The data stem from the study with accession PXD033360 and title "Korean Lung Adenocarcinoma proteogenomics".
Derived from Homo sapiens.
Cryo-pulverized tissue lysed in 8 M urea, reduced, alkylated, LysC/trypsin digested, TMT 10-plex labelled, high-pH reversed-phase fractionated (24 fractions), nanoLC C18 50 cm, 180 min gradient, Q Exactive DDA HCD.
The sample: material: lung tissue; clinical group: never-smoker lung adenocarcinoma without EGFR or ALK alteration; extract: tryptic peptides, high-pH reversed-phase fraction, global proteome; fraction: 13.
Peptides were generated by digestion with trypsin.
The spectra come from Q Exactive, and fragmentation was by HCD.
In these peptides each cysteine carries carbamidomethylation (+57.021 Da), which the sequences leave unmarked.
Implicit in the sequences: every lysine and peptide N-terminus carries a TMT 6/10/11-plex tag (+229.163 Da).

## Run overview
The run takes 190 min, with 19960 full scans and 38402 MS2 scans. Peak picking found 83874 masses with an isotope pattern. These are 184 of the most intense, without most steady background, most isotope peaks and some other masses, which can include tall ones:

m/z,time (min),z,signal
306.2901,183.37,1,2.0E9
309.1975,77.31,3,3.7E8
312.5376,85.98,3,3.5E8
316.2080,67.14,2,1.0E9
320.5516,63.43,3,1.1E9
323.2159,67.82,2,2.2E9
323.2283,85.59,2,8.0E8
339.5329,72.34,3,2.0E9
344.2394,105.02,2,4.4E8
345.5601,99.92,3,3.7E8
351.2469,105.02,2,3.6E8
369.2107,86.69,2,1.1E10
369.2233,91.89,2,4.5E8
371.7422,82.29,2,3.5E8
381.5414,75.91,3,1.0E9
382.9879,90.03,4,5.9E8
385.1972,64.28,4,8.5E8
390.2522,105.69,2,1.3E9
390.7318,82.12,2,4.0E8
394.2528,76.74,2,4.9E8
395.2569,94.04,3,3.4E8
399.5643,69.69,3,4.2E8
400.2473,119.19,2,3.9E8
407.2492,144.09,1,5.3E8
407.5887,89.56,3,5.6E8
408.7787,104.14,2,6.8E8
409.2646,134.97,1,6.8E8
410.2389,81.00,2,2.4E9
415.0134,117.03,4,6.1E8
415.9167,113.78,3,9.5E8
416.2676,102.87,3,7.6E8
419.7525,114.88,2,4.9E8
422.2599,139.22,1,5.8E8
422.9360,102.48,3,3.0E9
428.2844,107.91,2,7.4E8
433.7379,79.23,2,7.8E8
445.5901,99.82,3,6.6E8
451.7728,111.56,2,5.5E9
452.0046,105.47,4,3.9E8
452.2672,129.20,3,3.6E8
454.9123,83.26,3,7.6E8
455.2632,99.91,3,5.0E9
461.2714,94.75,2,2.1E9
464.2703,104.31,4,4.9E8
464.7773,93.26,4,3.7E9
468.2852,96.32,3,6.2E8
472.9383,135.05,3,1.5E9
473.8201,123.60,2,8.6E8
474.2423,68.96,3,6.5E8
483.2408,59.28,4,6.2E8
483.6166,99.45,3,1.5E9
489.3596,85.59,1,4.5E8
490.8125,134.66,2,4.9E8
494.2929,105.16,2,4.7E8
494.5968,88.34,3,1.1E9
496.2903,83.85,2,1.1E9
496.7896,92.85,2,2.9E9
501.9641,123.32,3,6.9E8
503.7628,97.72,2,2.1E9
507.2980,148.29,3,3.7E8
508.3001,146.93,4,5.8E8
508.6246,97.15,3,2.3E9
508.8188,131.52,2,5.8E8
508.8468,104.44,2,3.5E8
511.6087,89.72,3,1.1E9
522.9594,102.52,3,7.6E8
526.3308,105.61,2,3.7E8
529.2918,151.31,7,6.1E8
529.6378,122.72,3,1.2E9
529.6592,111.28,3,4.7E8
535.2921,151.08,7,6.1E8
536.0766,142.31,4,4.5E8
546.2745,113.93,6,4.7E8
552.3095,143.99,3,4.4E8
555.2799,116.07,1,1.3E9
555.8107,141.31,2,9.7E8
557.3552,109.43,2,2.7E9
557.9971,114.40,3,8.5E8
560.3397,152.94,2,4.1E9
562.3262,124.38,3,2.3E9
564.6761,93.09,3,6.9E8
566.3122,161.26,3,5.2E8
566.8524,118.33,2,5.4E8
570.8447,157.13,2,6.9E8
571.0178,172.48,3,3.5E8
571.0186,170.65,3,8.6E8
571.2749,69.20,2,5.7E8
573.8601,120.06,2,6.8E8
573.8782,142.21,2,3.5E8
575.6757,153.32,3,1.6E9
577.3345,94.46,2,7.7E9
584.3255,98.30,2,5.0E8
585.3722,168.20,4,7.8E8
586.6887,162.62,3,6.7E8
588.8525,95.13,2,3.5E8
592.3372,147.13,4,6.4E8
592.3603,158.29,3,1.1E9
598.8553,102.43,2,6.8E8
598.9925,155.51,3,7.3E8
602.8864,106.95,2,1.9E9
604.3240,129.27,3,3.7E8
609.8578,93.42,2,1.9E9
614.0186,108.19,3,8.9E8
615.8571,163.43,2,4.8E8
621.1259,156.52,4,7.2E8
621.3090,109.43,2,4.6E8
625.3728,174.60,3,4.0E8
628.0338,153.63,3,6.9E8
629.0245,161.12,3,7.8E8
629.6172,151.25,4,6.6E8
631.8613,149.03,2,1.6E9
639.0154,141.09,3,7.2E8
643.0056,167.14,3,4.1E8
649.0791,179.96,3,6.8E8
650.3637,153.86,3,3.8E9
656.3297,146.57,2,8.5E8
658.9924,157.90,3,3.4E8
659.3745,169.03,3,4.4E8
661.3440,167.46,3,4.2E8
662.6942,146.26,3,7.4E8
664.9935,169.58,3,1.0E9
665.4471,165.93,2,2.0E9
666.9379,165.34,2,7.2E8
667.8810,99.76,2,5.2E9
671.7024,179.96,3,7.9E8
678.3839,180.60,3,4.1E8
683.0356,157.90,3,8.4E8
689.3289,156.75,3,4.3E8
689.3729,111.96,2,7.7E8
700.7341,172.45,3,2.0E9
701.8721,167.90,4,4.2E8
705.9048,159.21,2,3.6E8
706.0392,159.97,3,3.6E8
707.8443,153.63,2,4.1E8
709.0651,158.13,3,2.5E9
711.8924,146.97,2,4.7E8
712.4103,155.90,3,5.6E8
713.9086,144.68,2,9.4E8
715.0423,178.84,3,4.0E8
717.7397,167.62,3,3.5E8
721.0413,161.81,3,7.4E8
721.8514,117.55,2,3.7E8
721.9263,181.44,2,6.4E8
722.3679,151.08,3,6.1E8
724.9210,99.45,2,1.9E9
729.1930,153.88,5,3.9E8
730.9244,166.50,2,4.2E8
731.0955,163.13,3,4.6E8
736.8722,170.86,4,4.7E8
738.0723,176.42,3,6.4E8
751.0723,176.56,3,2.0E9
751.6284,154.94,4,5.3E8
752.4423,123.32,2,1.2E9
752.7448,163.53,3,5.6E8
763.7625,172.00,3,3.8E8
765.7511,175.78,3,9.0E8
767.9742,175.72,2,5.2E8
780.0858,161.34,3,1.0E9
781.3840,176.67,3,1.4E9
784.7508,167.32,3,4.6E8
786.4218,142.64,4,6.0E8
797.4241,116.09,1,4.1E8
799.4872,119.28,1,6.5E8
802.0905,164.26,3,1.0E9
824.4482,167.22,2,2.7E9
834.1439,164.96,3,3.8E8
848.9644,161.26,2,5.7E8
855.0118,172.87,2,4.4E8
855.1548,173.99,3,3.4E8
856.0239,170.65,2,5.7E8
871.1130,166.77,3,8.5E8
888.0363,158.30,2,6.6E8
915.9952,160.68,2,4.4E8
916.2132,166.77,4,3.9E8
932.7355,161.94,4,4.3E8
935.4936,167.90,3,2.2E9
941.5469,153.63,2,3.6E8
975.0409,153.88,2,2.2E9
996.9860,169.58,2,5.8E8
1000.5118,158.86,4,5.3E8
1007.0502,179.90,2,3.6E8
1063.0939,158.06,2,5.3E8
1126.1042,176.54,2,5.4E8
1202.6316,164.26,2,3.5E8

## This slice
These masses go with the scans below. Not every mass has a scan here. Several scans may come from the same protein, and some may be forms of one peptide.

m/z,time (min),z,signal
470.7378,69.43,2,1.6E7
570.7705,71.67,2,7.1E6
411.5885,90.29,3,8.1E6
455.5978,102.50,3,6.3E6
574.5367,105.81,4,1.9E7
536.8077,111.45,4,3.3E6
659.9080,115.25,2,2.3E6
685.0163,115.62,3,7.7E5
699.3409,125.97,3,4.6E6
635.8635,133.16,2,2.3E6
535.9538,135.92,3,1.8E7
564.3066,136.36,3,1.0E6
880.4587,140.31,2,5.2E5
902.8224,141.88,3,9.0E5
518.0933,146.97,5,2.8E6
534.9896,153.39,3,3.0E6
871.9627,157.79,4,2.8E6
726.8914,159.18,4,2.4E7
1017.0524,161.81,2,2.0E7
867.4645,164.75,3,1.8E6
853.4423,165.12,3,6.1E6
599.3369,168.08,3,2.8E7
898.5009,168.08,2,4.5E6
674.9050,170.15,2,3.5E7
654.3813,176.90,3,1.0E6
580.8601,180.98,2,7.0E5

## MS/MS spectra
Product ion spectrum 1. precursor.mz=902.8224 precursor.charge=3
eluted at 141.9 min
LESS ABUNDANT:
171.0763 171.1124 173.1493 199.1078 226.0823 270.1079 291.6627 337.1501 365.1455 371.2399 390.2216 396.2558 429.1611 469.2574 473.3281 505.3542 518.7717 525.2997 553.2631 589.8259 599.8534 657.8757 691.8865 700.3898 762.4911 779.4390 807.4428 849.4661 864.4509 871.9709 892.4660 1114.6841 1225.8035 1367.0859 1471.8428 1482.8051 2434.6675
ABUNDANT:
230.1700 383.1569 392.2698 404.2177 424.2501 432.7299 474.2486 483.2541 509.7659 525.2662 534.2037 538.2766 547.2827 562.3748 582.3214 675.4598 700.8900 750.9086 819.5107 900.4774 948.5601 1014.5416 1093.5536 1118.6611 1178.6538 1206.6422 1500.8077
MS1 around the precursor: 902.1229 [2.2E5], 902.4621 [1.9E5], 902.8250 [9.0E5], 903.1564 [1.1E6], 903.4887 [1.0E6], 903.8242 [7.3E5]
Assignments: no assignments
Plausible peptides: not identified

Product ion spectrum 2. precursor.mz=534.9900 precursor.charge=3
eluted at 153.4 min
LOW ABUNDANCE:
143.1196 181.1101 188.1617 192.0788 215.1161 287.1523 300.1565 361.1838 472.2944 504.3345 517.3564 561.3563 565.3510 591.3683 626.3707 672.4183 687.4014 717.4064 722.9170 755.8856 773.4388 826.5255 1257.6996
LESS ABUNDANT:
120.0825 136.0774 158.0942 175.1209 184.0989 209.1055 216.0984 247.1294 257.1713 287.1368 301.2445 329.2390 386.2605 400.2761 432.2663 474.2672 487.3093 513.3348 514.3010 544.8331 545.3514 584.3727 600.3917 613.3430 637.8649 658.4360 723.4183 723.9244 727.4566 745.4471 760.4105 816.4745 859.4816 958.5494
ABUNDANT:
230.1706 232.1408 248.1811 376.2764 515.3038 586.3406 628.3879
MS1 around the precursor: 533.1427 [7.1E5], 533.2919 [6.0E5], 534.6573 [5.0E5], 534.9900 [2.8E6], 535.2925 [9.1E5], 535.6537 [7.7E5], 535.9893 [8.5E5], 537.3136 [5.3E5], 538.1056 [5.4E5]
Assignments: 120.0825: immonium F; 158.0942: y1-NH3; 175.1209: y1; 215.1161: y2-NH3; 230.1706: cleaved tag; 232.1408: y2; 300.1565: internal GEI; 301.2445: a1; 329.2390: b1; 361.1838: y3; 386.2605: b2; 474.2672: y4; 487.3093: a3; 515.3038: b3; 544.8331: y9++; 565.3510: b8++; 600.3917: a4; 613.3430: y5-NH3; 628.3879: b4; 637.8649: y11++; 727.4566: b5; 760.4105: y6-NH3; 826.5255: b6; 859.4816: y7-NH3; 958.5494: y8-NH3; 1257.6996: y11-NH3
Plausible peptides:
#1 VGEIVVFRIEGR, secure

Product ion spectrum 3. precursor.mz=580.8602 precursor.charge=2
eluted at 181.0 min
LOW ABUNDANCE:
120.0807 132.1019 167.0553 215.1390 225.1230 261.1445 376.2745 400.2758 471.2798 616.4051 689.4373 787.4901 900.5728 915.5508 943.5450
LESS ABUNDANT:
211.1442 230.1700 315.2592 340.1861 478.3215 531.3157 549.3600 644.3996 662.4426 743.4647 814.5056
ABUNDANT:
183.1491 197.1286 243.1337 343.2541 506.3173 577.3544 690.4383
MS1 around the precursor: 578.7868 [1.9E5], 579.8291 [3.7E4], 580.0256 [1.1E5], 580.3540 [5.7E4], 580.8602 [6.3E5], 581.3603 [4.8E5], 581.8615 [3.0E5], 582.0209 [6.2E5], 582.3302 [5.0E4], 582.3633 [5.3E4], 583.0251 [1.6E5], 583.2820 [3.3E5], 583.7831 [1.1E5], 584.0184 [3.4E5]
Assignments: 132.1019: y1; 183.1491: internal IP-CO; 211.1442: internal IP; 230.1700: cleaved tag; 243.1337: y2-H2O; 261.1445: y2; 315.2592: a1; 340.1861: internal PIE; 343.2541: b1; 471.2798: y4; 478.3215: a2; 506.3173: b2; 549.3600: a3; 577.3544: b3; 662.4426: a4; 690.4383: b4; 787.4901: b5; 900.5728: b6
Plausible peptides:
#1 IYAIPIEI, secure

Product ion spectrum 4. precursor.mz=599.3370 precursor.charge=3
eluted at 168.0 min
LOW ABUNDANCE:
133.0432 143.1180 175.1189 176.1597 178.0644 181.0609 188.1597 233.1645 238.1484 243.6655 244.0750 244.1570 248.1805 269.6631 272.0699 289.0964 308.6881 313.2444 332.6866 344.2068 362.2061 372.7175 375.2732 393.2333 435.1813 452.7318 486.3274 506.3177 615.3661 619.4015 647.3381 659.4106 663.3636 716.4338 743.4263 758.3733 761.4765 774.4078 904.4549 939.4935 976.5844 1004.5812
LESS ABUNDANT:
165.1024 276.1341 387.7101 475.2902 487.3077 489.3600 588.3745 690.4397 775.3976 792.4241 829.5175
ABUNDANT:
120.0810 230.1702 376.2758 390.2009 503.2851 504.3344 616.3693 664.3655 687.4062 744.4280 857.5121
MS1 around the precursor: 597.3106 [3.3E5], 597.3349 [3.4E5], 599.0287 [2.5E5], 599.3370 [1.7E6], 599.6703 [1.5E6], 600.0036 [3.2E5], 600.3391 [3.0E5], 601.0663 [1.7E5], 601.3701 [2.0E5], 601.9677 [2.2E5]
Assignments: 120.0810: immonium F; 133.0432: immonium C(cam); 230.1702: cleaved tag; 244.1570: y2-NH3++; 276.1341: internal FQ; 289.0964: internal QC; 332.6866: y3++; 362.2061: a1; 376.2758: y1; 390.2009: b1; 475.2902: a2; 486.3274: y2-H2O; 487.3077: y2-NH3; 503.2851: b2; 504.3344: y2; 588.3745: a3; 616.3693: b3; 647.3381: y3-NH3; 659.4106: a4; 664.3655: y3; 687.4062: b4; 716.4338: a5; 744.4280: b5; 774.4078: y4-H2O; 775.3976: y4-NH3; 792.4241: y4; 829.5175: a6; 857.5121: b6; 939.4935: y5; 976.5844: a7; 1004.5812: b7
Plausible peptides:
#1 CLLAGLFQCQK, secure

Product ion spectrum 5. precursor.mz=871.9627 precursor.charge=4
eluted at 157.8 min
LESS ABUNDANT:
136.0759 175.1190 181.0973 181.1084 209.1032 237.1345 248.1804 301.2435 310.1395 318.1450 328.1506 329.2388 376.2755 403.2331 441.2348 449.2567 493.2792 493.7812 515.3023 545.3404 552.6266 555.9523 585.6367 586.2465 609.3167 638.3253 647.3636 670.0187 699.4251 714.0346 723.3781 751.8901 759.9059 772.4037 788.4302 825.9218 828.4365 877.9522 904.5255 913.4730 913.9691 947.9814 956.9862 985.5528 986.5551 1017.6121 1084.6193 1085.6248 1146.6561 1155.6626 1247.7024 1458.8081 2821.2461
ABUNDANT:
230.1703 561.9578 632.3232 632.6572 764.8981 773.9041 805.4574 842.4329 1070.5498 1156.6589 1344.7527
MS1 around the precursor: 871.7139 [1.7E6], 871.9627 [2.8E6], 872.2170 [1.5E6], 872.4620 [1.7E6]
Assignments: 136.0759: immonium Y; 175.1190: y1; 181.1084: internal HA-CO; 209.1032: internal HA; 230.1703: cleaved tag; 301.2435: a1; 310.1395: internal PTE-H2O; 318.1450: internal PYG; 328.1506: internal PTE; 329.2388: b1; 403.2331: y7++; 441.2348: internal PTEL; 545.3404: y5; 561.9578: b13+++; 585.6367: b14+++; 609.3167: b15+++; 638.3253: b16+++; 714.0346: b18+++; 723.3781: b11++; 764.8981: b12-H2O++; 773.9041: b12++; 788.4302: y7-NH3; 805.4574: y7; 842.4329: b13++; 877.9522: b14++; 904.5255: y8; 913.4730: b15++; 913.9691: b15++ isotope; 947.9814: b16-H2O++; 956.9862: b16++; 1017.6121: y9; 1070.5498: b18++; 1146.6561: y10; 1247.7024: y11; 1344.7527: y12; 1458.8081: y13
Plausible peptides:
#1 VTNNMQRPGFATHAASINPTELVPYGLSLR at M+1, secure

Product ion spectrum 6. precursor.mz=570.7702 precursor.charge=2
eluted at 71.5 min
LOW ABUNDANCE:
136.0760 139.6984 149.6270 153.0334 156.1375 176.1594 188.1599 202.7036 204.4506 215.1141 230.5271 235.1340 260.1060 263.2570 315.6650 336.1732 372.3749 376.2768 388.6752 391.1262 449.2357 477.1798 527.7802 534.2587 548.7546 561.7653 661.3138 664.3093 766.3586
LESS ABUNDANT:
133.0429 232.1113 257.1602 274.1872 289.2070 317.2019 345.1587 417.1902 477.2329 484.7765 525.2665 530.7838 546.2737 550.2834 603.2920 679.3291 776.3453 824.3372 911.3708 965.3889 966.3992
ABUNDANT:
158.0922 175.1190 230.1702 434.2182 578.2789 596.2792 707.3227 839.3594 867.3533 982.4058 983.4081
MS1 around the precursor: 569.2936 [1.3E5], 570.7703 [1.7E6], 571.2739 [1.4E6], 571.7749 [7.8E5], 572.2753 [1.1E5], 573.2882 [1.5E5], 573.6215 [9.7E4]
Assignments: 133.0429: immonium C(cam); 158.0922: y1-NH3; 175.1190: y1; 230.1702: cleaved tag; 257.1602: y2-NH3; 274.1872: y2; 289.2070: a1; 317.2019: b1; 391.1262: internal CTE; 417.1902: y3-NH3; 434.2182: y3; 449.2357: a2; 477.2329: b2; 550.2834: a3; 561.7653: prec-H2O++; 578.2789: b3; 664.3093: y5; 679.3291: a4; 707.3227: b4; 824.3372: y6; 839.3594: a5; 867.3533: b5
Plausible peptides:
#1 SCTECVR, secure
Probable co-eluting peptide: GGSDGYGSGR (2+), giving 546.2737: b4; 596.2792: y6; 603.2920: b5; 766.3586: b6

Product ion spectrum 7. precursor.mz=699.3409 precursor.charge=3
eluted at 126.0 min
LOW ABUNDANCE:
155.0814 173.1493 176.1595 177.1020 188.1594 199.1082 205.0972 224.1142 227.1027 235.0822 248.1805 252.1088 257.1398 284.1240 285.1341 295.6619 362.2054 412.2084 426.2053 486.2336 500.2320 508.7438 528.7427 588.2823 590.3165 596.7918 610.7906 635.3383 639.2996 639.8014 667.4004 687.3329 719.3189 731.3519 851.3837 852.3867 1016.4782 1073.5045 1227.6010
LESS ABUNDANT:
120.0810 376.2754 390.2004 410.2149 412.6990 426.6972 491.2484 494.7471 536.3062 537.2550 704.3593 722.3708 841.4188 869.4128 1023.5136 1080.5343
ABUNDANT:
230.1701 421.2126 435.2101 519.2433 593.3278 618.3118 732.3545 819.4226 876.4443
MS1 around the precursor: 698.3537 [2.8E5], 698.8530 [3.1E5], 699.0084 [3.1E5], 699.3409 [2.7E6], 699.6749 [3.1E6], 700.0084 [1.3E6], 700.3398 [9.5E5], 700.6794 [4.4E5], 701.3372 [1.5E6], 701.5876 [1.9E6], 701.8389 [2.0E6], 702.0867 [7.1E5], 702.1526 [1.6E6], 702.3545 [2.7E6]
Assignments: 120.0810: immonium F; 155.0814: internal GP; 177.1020: internal FG-CO; 199.1082: internal PE-CO; 205.0972: internal FG; 224.1142: internal NH-CO; 227.1027: internal PE; 230.1701: cleaved tag; 252.1088: internal NH; 257.1398: internal HF-CO; 284.1240: internal GPE; 285.1341: internal HF; 362.2054: a1; 376.2754: y1; 390.2004: b1; 410.2149: y5++; 426.2053: b5-H2O++; 426.6972: b5-NH3++; 435.2101: b5++; 491.2484: a2; 500.2320: b6-NH3++; 508.7438: b6++; 519.2433: b2; 528.7427: b7-NH3++; 536.3062: y2; 537.2550: b7++; 590.3165: a3; 593.3278: y3; 610.7906: b8++; 618.3118: b3; 639.2996: b9++; 639.8014: b9++ isotope; 704.3593: y4-H2O; 722.3708: y4; 732.3545: b4; 819.4226: y5; 841.4188: a5; 852.3867: b5-NH3; 869.4128: b5; 876.4443: y6; 1016.4782: b6; 1023.5136: y7; 1073.5045: b7; 1080.5343: y8; 1227.6010: y9
Plausible peptides:
#1 CEVNHFGFGPEGCK, secure

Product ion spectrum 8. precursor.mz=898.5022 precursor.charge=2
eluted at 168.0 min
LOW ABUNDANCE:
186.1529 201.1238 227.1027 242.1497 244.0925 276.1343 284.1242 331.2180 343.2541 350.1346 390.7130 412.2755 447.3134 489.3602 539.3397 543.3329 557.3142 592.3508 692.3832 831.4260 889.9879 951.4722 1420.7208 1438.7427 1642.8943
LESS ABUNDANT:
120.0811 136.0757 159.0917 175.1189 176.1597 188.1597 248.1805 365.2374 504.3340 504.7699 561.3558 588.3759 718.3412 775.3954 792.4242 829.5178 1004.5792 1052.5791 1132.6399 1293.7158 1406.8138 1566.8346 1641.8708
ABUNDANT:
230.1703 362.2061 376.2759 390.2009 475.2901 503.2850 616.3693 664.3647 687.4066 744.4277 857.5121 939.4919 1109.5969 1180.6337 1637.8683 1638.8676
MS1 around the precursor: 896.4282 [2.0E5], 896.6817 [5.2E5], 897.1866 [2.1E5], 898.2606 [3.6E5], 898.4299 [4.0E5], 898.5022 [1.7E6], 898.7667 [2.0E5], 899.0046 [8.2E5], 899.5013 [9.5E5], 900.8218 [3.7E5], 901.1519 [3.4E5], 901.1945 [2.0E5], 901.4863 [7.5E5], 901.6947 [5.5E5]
Same neutral mass as scan 4, in a different charge state and at about the same time. Shared peaks include scan 4's b5, b6, b7, y1, y2, y3, y4 and y5.
Assignments: 120.0811: immonium F; 230.1703: cleaved tag; 242.1497: internal LAG; 276.1343: internal FQ; 362.2061: a1; 376.2759: y1; 390.2009: b1; 475.2901: a2; 503.2850: b2; 504.3340: y2; 588.3759: a3; 616.3693: b3; 664.3647: y3; 687.4066: b4; 744.4277: b5; 775.3954: y4-NH3; 792.4242: y4; 829.5178: a6; 857.5121: b6; 889.9879: prec-NH3++; 939.4919: y5; 1004.5792: b7; 1052.5791: y6; 1109.5969: y7; 1132.6399: b8; 1180.6337: y8; 1293.7158: y9; 1406.8138: y10; 1420.7208: b10
Plausible peptides:
#1 CLLAGLFQCQK, secure

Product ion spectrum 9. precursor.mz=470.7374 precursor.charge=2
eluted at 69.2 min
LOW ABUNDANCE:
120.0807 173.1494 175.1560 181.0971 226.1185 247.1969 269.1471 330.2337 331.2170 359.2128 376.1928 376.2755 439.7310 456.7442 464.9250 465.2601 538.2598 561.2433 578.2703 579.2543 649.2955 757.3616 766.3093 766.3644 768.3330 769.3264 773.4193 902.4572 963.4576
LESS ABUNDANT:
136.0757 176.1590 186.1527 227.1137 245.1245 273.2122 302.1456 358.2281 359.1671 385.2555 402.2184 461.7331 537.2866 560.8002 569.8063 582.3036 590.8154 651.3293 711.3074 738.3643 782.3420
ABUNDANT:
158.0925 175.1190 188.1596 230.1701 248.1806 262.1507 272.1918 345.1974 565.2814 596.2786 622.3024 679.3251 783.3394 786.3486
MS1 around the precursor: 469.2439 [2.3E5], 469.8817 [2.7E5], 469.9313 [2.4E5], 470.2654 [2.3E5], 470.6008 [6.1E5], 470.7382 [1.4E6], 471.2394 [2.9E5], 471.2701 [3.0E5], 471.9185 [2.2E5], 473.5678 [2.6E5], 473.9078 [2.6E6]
Assignments: 136.0757: immonium Y; 158.0925: y1-NH3; 175.1190: y1; 230.1701: cleaved tag; 245.1245: y2-NH3; 262.1507: y2; 302.1456: y3-NH3; 345.1974: b1; 359.1671: y4-NH3; 376.1928: y4; 402.2184: b2; 461.7331: prec-H2O++; 537.2866: a3; 565.2814: b3; 578.2703: y6-H2O; 579.2543: y6-NH3; 596.2786: y6; 622.3024: b4; 651.3293: a5; 679.3251: b5
Plausible peptides:
#1 DGYGGSR, secure

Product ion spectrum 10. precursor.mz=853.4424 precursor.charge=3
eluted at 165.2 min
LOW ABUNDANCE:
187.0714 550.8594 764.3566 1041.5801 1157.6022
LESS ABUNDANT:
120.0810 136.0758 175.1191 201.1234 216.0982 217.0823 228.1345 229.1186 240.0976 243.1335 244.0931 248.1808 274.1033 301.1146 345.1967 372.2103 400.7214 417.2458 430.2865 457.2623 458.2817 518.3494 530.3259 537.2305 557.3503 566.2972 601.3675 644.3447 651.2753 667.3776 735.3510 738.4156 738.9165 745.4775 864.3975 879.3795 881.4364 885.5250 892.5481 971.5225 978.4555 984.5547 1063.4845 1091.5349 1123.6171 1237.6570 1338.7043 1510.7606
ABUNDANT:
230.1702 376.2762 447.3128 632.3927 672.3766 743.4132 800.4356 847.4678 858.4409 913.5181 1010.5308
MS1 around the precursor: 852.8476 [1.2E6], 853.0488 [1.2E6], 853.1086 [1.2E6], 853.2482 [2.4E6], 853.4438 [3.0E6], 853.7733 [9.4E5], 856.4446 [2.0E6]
Assignments: 136.0758: immonium Y; 175.1191: y1; 230.1702: cleaved tag; 244.0931: internal DAG; 274.1033: internal GDT; 345.1967: b1; 417.2458: y3; 430.2865: a2; 458.2817: b2; 530.3259: y4; 557.3503: b3; 601.3675: y5; 672.3766: b4; 743.4132: b5; 800.4356: b6; 847.4678: y7-CH4SO; 885.5250: a7; 913.5181: b7; 984.5547: b8; 1010.5308: y8-CH4SO; 1041.5801: b9; 1123.6171: y9-CH4SO; 1237.6570: y10-CH4SO; 1338.7043: y11-CH4SO; 1510.7606: y13-CH4SO
Plausible peptides:
#1 DIVDAGLAGDTNLYYM[Oxidation]ALIER, secure

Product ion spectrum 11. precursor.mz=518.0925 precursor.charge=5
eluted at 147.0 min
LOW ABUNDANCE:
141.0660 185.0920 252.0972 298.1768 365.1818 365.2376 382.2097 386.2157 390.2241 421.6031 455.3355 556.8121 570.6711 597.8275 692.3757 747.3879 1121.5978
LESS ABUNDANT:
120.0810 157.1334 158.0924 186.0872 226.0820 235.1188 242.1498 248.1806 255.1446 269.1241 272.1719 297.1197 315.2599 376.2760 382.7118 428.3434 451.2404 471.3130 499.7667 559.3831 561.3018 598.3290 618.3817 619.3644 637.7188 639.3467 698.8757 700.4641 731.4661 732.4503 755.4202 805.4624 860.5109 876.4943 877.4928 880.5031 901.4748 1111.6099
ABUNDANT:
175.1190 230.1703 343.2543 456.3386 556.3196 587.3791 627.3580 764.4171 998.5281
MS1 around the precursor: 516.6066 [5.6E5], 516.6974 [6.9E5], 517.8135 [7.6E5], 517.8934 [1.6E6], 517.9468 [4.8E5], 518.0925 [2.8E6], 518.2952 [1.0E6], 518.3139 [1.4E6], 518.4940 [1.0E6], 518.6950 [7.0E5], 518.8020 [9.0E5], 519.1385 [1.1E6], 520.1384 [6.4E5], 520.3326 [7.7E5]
Assignments: 158.0924: y1-NH3; 175.1190: y1; 186.0872: internal NA; 230.1703: cleaved tag; 235.1188: internal PH; 242.1498: internal LQ; 255.1446: y2-NH3; 272.1719: y2; 315.2599: a1; 343.2543: b1; 382.2097: internal GLNP; 382.7118: y7++; 386.2157: y3; 428.3434: a2; 451.2404: y8++; 456.3386: b2; 499.7667: y9++; 556.3196: y5; 559.3831: a3; 587.3791: b3; 627.3580: y6; 700.4641: b4; 747.3879: y7-NH3; 764.4171: y7; 901.4748: y8; 998.5281: y9; 1111.6099: y10
Plausible peptides:
#1 LLMLQNALTTM[Oxidation]LPHHAGLNPR, probable

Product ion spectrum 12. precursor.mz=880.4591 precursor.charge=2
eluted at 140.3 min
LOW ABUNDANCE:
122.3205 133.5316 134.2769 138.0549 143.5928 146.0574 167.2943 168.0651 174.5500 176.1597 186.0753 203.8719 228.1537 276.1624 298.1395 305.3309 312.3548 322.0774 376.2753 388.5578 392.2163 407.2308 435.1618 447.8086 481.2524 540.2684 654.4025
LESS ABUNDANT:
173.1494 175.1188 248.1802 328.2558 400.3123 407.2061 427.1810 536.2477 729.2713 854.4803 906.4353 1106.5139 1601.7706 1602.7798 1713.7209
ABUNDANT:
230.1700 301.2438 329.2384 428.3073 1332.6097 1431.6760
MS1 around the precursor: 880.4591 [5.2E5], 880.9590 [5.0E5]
Assignments: 175.1188: y1; 230.1700: cleaved tag; 298.1395: internal PEA; 301.2438: a1; 329.2384: b1; 400.3123: a2; 407.2061: y3; 427.1810: internal PEAE; 428.3073: b2; 536.2477: y4; 540.2684: internal PEAEL; 654.4025: b4; 854.4803: b6; 906.4353: y7; 1106.5139: y9; 1332.6097: y11; 1431.6760: y12
Plausible peptides:
#1 VVPEAELQEETMR, secure

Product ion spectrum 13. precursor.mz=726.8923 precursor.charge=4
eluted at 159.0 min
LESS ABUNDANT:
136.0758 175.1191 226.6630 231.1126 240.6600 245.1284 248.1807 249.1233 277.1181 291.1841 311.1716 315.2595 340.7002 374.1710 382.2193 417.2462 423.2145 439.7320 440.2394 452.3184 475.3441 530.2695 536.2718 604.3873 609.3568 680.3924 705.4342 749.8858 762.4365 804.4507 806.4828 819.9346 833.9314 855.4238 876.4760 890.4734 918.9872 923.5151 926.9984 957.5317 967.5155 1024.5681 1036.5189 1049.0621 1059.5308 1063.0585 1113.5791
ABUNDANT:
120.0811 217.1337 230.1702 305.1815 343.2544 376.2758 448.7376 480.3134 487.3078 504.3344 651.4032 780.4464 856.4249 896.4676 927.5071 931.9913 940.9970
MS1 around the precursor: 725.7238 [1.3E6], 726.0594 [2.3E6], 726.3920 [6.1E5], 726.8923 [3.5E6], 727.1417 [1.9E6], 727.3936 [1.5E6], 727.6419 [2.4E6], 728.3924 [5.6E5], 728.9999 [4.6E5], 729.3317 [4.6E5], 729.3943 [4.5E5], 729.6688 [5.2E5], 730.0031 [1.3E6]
Assignments: 120.0811: immonium F; 136.0758: immonium Y; 217.1337: internal PF-CO; 230.1702: cleaved tag; 240.6600: b2++; 245.1284: internal PF; 249.1233: internal FE-CO; 277.1181: internal FE; 305.1815: b3++; 315.2595: a1; 340.7002: b4++; 343.2544: b1; 374.1710: internal PFE; 376.2758: y1; 382.2193: b5-H2O++; 439.7320: b6-H2O++; 440.2394: internal PWR; 448.7376: b6++; 452.3184: a2; 480.3134: b2; 487.3078: y2-NH3; 504.3344: y2; 530.2695: b7++; 609.3568: b3; 651.4032: y3; 680.3924: b4; 749.8858: b10++; 762.4365: y4-H2O; 780.4464: y4; 833.9314: b12++; 890.4734: b13++; 896.4676: b6; 923.5151: y13++; 927.5071: y5; 931.9913: b14-H2O++; 940.9970: b14++; 1024.5681: y6; 1059.5308: b7; 1063.0585: b16++
Plausible peptides:
#1 LHEATDYPWRPALTPFEFQK, secure

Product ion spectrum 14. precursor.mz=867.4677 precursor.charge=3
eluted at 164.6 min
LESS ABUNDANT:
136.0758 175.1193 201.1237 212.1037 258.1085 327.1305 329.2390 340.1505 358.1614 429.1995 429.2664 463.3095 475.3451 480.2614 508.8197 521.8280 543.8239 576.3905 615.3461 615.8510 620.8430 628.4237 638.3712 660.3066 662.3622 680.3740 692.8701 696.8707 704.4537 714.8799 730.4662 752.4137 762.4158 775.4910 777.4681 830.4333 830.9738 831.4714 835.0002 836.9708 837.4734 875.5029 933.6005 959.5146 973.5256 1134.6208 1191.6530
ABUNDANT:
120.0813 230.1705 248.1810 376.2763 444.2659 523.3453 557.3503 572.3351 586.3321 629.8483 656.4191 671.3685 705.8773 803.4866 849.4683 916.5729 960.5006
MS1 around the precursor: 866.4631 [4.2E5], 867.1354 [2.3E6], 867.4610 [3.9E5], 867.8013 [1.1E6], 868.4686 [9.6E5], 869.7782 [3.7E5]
Assignments: 120.0813: immonium F; 201.1237: internal SI; 212.1037: internal PN; 230.1705: cleaved tag; 327.1305: internal PND; 329.2390: b1; 376.2763: y1; 444.2659: b2; 480.2614: y6-H2O++; 523.3453: y2; 557.3503: b3; 628.4237: a4; 638.3712: y3; 656.4191: b4; 752.4137: y4; 775.4910: a5; 803.4866: b5; 849.4683: y5; 916.5729: b6; 959.5146: y6-H2O; 960.5006: y6-NH3
Plausible peptides:
#1 VDLVFLM[Oxidation]DGSTSIQPNDFK, probable

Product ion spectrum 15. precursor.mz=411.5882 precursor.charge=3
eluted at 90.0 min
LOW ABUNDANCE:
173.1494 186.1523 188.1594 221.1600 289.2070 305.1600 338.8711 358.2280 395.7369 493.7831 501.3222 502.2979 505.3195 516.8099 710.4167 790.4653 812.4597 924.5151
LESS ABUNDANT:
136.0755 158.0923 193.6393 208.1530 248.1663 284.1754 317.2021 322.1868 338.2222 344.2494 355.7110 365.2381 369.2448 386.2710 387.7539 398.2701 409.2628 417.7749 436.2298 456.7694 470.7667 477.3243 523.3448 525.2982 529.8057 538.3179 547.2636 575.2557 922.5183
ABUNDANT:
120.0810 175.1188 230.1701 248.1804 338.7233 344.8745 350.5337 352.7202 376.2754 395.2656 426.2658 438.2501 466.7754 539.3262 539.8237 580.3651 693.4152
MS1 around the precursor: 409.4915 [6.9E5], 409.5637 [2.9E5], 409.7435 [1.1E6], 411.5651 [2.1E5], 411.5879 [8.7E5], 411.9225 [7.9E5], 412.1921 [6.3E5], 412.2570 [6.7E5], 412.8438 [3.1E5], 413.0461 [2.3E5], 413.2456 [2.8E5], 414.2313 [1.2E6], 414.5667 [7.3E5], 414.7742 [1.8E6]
Assignments: 120.0810: immonium F; 193.6393: b1++; 230.1701: cleaved tag; 355.7110: b5++; 376.2754: y1; 386.2710: b1; 395.7369: y5++; 426.2658: b2-NH3; 523.3448: y2; 580.3651: y3; 693.4152: y4; 710.4167: b5; 790.4653: y5
Plausible peptides:
#1 RGPP[Oxidation]GFK, probable

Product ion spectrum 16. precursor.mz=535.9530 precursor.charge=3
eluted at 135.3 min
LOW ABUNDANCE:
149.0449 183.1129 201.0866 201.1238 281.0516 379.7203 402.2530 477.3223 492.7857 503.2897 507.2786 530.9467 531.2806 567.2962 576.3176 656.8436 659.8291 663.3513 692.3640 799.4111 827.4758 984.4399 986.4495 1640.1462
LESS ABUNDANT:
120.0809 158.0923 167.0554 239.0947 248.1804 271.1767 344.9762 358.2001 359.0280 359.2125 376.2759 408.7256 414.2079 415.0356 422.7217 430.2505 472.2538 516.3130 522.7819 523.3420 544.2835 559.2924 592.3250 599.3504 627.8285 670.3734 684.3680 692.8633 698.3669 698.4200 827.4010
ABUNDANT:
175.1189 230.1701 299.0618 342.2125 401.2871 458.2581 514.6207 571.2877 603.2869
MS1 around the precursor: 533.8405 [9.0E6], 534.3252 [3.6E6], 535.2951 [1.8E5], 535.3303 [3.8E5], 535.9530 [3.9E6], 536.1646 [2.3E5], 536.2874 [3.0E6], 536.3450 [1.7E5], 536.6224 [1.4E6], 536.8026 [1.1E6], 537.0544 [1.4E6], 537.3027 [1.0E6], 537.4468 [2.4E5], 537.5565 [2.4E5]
Assignments: 158.0923: y1-NH3; 175.1189: y1; 230.1701: cleaved tag; 271.1767: y2-NH3; 358.2001: b4++; 359.2125: b1; 401.2871: y3; 402.2530: a2; 414.2079: b5-NH3++; 422.7217: b5++; 430.2505: b2; 472.2538: b6++; 514.6207: prec-CH4SO+++; 516.3130: y4; 559.2924: b3; 599.3504: y5-CH4SO; 603.2869: b8++; 659.8291: b9++; 663.3513: y5; 698.3669: b4-NH3; 698.4200: y6-CH4SO
Plausible peptides:
#1 EAEREVM[Oxidation]DLLR, secure

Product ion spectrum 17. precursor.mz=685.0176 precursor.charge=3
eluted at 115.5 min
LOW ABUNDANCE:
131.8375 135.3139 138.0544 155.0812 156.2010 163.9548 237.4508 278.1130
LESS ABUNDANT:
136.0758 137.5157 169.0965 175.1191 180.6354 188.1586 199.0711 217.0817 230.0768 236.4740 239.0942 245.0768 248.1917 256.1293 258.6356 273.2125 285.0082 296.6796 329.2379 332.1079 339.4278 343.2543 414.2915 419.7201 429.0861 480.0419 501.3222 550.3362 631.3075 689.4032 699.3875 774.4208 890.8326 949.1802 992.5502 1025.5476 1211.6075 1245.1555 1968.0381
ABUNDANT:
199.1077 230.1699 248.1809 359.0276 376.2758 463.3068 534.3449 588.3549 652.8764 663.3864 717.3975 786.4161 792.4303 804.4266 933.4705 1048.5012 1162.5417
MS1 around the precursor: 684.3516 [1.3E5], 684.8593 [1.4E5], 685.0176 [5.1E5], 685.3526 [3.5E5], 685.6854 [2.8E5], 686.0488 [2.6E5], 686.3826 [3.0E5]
Assignments: 199.0711: internal SE-H2O; 217.0817: internal SE; 230.0768: internal DN; 230.1699: cleaved tag; 245.0768: internal ED; 332.1079: internal SED; 343.2543: b1; 376.2758: y1; 414.2915: b2; 463.3068: y2; 501.3222: b3; 534.3449: y3; 588.3549: b4; 663.3864: y4; 689.4032: a5; 699.3875: b5-H2O; 717.3975: b5; 774.4208: y5-H2O; 786.4161: b6-H2O; 792.4303: y5; 804.4266: b6; 933.4705: b7; 1048.5012: b8; 1162.5417: b9
Plausible peptides:
#1 LASSESEDNVEEASK, secure

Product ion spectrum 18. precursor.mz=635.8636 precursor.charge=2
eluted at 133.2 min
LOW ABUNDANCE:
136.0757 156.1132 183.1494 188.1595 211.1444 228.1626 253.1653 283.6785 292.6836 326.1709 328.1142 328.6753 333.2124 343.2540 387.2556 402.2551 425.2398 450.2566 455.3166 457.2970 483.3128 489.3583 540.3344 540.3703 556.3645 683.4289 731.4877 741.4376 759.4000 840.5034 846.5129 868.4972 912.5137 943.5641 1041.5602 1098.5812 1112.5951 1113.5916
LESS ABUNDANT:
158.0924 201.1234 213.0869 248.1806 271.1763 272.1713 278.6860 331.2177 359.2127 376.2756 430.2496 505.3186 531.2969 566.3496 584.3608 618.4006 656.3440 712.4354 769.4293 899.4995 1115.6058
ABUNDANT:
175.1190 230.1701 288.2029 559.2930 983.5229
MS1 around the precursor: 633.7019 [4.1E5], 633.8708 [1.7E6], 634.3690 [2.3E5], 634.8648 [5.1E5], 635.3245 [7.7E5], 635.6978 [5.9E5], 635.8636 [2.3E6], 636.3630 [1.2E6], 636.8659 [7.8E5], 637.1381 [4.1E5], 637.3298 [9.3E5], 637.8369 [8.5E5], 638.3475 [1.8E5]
Assignments: 158.0924: y1-NH3; 175.1190: y1; 183.1494: internal PL-CO; 211.1444: internal PL; 230.1701: cleaved tag; 271.1763: y2-NH3; 288.2029: y2; 331.2177: a1; 359.2127: b1; 402.2551: a2; 425.2398: internal PLVD; 430.2496: b2; 531.2969: a3; 559.2930: b3; 656.3440: b4; 712.4354: y6; 741.4376: a5; 769.4293: b5; 840.5034: a6; 868.4972: b6; 912.5137: y8; 983.5229: b7
Plausible peptides:
#1 EAEPLVDIR, secure

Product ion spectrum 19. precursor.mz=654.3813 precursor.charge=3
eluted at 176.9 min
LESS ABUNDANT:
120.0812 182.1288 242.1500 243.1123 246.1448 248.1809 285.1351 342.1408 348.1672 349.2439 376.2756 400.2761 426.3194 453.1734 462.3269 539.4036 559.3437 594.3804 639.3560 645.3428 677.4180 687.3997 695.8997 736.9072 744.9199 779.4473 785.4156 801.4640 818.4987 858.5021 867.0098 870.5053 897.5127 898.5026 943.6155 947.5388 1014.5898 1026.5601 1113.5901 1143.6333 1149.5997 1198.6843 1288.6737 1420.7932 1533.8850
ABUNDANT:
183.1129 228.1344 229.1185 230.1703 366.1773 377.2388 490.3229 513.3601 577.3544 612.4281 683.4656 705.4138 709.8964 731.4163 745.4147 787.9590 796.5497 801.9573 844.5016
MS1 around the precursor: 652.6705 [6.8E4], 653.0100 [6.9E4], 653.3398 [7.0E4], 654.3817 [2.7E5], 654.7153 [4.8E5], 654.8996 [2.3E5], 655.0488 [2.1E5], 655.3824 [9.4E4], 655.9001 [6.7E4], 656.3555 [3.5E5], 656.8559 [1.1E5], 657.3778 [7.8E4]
Assignments: 120.0812: immonium F; 228.1344: y2-H2O; 229.1185: y2-NH3; 230.1703: cleaved tag; 242.1500: internal QI; 246.1448: y2; 349.2439: a1; 377.2388: b1; 462.3269: a2; 490.3229: b2; 559.3437: b3-H2O; 577.3544: b3; 677.4180: a4; 687.3997: b4-H2O; 705.4138: b4; 709.8964: b10++; 736.9072: b11-NH3++; 745.4147: b11++; 801.4640: b5-NH3; 801.9573: b12++; 818.4987: b5; 858.5021: b13++; 947.5388: b6; 1014.5898: y9; 1143.6333: y10; 1149.5997: b8; 1288.6737: b9-NH3
Plausible peptides:
#1 FLSQIESDRLALLQV, secure

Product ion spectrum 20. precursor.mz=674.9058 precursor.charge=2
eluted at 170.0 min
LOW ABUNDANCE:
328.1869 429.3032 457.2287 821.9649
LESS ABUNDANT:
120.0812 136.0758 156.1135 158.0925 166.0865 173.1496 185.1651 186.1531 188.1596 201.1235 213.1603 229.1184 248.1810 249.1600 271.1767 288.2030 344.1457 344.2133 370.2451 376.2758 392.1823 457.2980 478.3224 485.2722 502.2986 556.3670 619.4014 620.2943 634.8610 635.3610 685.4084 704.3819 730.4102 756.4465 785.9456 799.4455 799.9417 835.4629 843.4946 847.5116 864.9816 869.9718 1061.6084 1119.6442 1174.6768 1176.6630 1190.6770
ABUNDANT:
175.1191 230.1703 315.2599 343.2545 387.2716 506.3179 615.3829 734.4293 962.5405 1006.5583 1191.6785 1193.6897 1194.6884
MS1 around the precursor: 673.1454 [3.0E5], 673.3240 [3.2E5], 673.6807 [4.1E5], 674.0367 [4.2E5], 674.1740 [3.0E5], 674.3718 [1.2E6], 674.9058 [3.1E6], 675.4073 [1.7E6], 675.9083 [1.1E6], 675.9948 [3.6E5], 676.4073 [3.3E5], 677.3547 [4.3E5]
Assignments: 136.0758: immonium Y; 158.0925: y1-NH3; 175.1191: y1; 185.1651: internal VI-CO; 201.1235: internal LD-CO; 213.1603: internal VI; 229.1184: internal LD; 230.1703: cleaved tag; 271.1767: y2-NH3; 288.2030: y2; 315.2599: a1; 328.1869: internal LDV; 343.2545: b1; 344.1457: internal DLD; 370.2451: y3-NH3; 387.2716: y3; 392.1823: internal YLD; 457.2287: internal LDLD; 478.3224: a2; 485.2722: y4-NH3; 502.2986: y4; 506.3179: b2; 615.3829: y5; 619.4014: b3; 730.4102: y6; 734.4293: b4; 843.4946: y7; 847.5116: b5; 962.5405: b6; 1006.5583: y8; 1061.6084: b7
Plausible peptides:
#1 LYLDLDVIR, secure

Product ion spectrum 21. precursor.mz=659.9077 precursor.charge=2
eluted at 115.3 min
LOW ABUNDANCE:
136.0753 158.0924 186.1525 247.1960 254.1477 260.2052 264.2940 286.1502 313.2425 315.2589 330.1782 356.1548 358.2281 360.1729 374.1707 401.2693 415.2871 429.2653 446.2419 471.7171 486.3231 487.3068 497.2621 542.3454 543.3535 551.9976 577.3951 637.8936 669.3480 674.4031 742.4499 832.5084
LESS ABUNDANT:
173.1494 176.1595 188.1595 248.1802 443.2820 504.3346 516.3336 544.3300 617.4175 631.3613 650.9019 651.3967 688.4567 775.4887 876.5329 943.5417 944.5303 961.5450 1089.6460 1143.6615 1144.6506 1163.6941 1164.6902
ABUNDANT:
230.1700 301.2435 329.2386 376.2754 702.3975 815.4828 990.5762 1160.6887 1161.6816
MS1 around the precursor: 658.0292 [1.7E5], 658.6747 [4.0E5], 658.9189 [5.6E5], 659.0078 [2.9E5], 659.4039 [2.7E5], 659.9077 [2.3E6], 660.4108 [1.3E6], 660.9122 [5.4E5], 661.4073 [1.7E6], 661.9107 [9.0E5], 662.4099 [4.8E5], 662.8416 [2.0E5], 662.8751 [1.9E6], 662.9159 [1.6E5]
Assignments: 230.1700: cleaved tag; 301.2435: a1; 329.2386: b1; 376.2754: y1; 415.2871: a2; 443.2820: b2; 486.3231: y2-H2O; 487.3068: y2-NH3; 504.3346: y2; 516.3336: a3; 544.3300: b3; 617.4175: y3; 631.3613: b4; 650.9019: prec-H2O++; 651.3967: prec-NH3++; 674.4031: a5; 688.4567: y4; 702.3975: b5; 775.4887: y5; 815.4828: b6; 876.5329: y6; 943.5417: b7; 990.5762: y7
Plausible peptides:
#1 VNTSALQK, secure

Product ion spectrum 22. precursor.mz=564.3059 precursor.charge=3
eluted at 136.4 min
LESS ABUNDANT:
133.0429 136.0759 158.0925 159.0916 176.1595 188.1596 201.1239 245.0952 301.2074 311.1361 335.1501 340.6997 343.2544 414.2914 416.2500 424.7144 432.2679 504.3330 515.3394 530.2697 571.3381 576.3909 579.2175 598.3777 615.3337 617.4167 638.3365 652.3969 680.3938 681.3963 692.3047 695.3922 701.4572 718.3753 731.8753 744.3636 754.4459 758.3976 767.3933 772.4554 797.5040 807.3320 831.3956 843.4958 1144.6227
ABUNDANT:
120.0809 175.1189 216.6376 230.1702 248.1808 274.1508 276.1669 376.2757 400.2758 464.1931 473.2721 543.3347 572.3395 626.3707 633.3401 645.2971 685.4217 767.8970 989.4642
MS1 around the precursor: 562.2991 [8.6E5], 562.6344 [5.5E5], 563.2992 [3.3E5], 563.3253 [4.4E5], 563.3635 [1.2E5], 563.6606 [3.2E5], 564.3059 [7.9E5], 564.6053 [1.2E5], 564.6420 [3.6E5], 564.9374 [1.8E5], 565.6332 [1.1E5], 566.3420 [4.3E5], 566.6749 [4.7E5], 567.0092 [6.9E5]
Assignments: 158.0925: y1-NH3; 159.0916: immonium W; 175.1189: y1; 216.6376: y3++; 230.1702: cleaved tag; 274.1508: y4++; 276.1669: y2; 416.2500: b1; 424.7144: y7++; 432.2679: y3; 473.2721: b2; 530.2697: y4-NH3; 572.3395: b3; 638.3365: y12++; 645.2971: y5-NH3; 685.4217: b4; 744.3636: y6-NH3; 754.4459: b5-H2O; 772.4554: b5; 831.3956: y7-NH3; 843.4958: b6; 989.4642: y9-NH3; 1144.6227: b9
Plausible peptides:
#1 WGVISASVDDRTR, secure
Probable co-eluting peptide: IGPECVDIDECR (3+), giving 335.1501: y2; 400.2758: b2; 464.1931: y3; 579.2175: y4; 626.3707: b4; 692.3047: y5; 807.3320: y6

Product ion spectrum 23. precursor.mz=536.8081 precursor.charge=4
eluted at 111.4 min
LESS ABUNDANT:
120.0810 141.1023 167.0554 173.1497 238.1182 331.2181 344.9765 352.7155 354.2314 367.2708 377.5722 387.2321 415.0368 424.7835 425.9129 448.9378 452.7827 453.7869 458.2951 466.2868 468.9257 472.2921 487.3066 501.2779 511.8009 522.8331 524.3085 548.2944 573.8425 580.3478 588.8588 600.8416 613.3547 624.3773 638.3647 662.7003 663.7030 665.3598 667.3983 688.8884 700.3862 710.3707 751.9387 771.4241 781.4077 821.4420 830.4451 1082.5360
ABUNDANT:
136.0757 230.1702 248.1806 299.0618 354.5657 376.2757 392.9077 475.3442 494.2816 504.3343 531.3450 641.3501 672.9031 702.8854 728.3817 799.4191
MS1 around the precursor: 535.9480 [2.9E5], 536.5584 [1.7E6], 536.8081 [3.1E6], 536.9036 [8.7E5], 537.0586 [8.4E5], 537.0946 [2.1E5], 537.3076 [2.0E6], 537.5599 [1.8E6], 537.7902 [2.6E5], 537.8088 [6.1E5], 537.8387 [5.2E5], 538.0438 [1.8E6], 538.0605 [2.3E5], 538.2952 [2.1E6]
Assignments: 120.0810: immonium F; 136.0757: immonium Y; 230.1702: cleaved tag; 331.2181: b1; 354.5657: y5+++; 367.2708: y2++; 376.2757: y1; 392.9077: y6+++; 424.7835: y3++; 448.9378: y8+++; 466.2868: a2; 494.2816: b2; 522.8331: y5-NH3++; 531.3450: y5++; 580.3478: y6-NH3++; 588.8588: y6++; 613.3547: a3; 624.3773: y7++; 641.3501: b3; 672.9031: y8++; 700.3862: a4; 710.3707: b4-H2O; 728.3817: b4; 751.9387: y10++; 771.4241: a5; 781.4077: b5-H2O; 799.4191: b5; 1082.5360: b8
Plausible peptides:
#1 TYFSAPAN[Deamidated]GRDKK at M+1, probable

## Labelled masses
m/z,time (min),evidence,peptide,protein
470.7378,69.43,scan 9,DGYGGSR,RBMX (or a close relative)
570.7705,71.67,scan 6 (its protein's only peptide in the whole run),SCTECVR,ITGB4 (rests on one peptide)
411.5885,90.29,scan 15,RGPP[Oxidation]GFK,COL6A6 (or a close relative)
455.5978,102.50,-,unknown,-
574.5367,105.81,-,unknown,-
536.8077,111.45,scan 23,TYFSAPAN[Deamidated]GRDKK at M+1,COL6A6
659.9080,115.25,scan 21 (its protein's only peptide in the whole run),VNTSALQK,PLD1 (rests on one peptide)
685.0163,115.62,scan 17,LASSESEDNVEEASK,COL6A6
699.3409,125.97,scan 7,CEVNHFGFGPEGCK,LAMC1
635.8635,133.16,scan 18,EAEPLVDIR,MMRN2
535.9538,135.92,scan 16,EAEREVM[Oxidation]DLLR,LAMC1
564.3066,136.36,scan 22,WGVISASVDDRTR,GCLC
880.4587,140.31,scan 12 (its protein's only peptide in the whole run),VVPEAELQEETMR,ECHDC3 (rests on one peptide)
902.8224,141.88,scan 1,unknown,-
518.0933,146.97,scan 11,LLMLQNALTTM[Oxidation]LPHHAGLNPR,CPSF1
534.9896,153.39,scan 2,VGEIVVFRIEGR,SEC11A
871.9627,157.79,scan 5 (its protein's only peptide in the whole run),VTNNMQRPGFATHAASINPTELVPYGLSLR at M+1,ITGB4 (rests on one peptide)
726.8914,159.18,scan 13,LHEATDYPWRPALTPFEFQK,LAMC1
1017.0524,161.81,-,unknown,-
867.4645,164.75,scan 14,VDLVFLM[Oxidation]DGSTSIQPNDFK,COL6A6
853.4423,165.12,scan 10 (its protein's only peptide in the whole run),DIVDAGLAGDTNLYYM[Oxidation]ALIER,THOC5 (rests on one peptide)
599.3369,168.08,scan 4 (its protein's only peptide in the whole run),CLLAGLFQCQK,ACP6 (rests on one peptide)
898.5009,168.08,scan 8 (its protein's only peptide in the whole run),CLLAGLFQCQK,ACP6 (rests on one peptide)
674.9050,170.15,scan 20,LYLDLDVIR,MMRN2
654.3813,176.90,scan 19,FLSQIESDRLALLQV,HK1 (or a close relative)
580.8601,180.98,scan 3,IYAIPIEI,HK1

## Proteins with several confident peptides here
- Scans 3 and 19: 2 peptides of Hexokinase-1 (HK1, P19367). These scans cover residues 559-566 and 786-800 of its 917 residues. 1 of the peptides could also come from a close relative.
- Scans 5 and 6: 2 peptides of Integrin beta-4 (ITGB4, P16144). These scans cover residues 37-43 and 794-823 of its 1822 residues.
- Scans 7, 13 and 16: 3 peptides of Laminin subunit gamma-1 (LAMC1, P11047). These scans cover residues 627-646, 968-981 and 1077-1087 of its 1609 residues.
- Scans 14, 15, 17 and 23: 4 peptides of Collagen alpha-6(VI) chain (COL6A6, A6NMZ7). These scans cover residues 117-129, 138-152, 999-1017 and 1406-1412 of its 2263 residues. 1 of the peptides could also come from a close relative.
- Scans 18 and 20: 2 peptides of Multimerin-2 (MMRN2, Q9H8L6). These scans cover residues 497-505 and 798-806 of its 949 residues.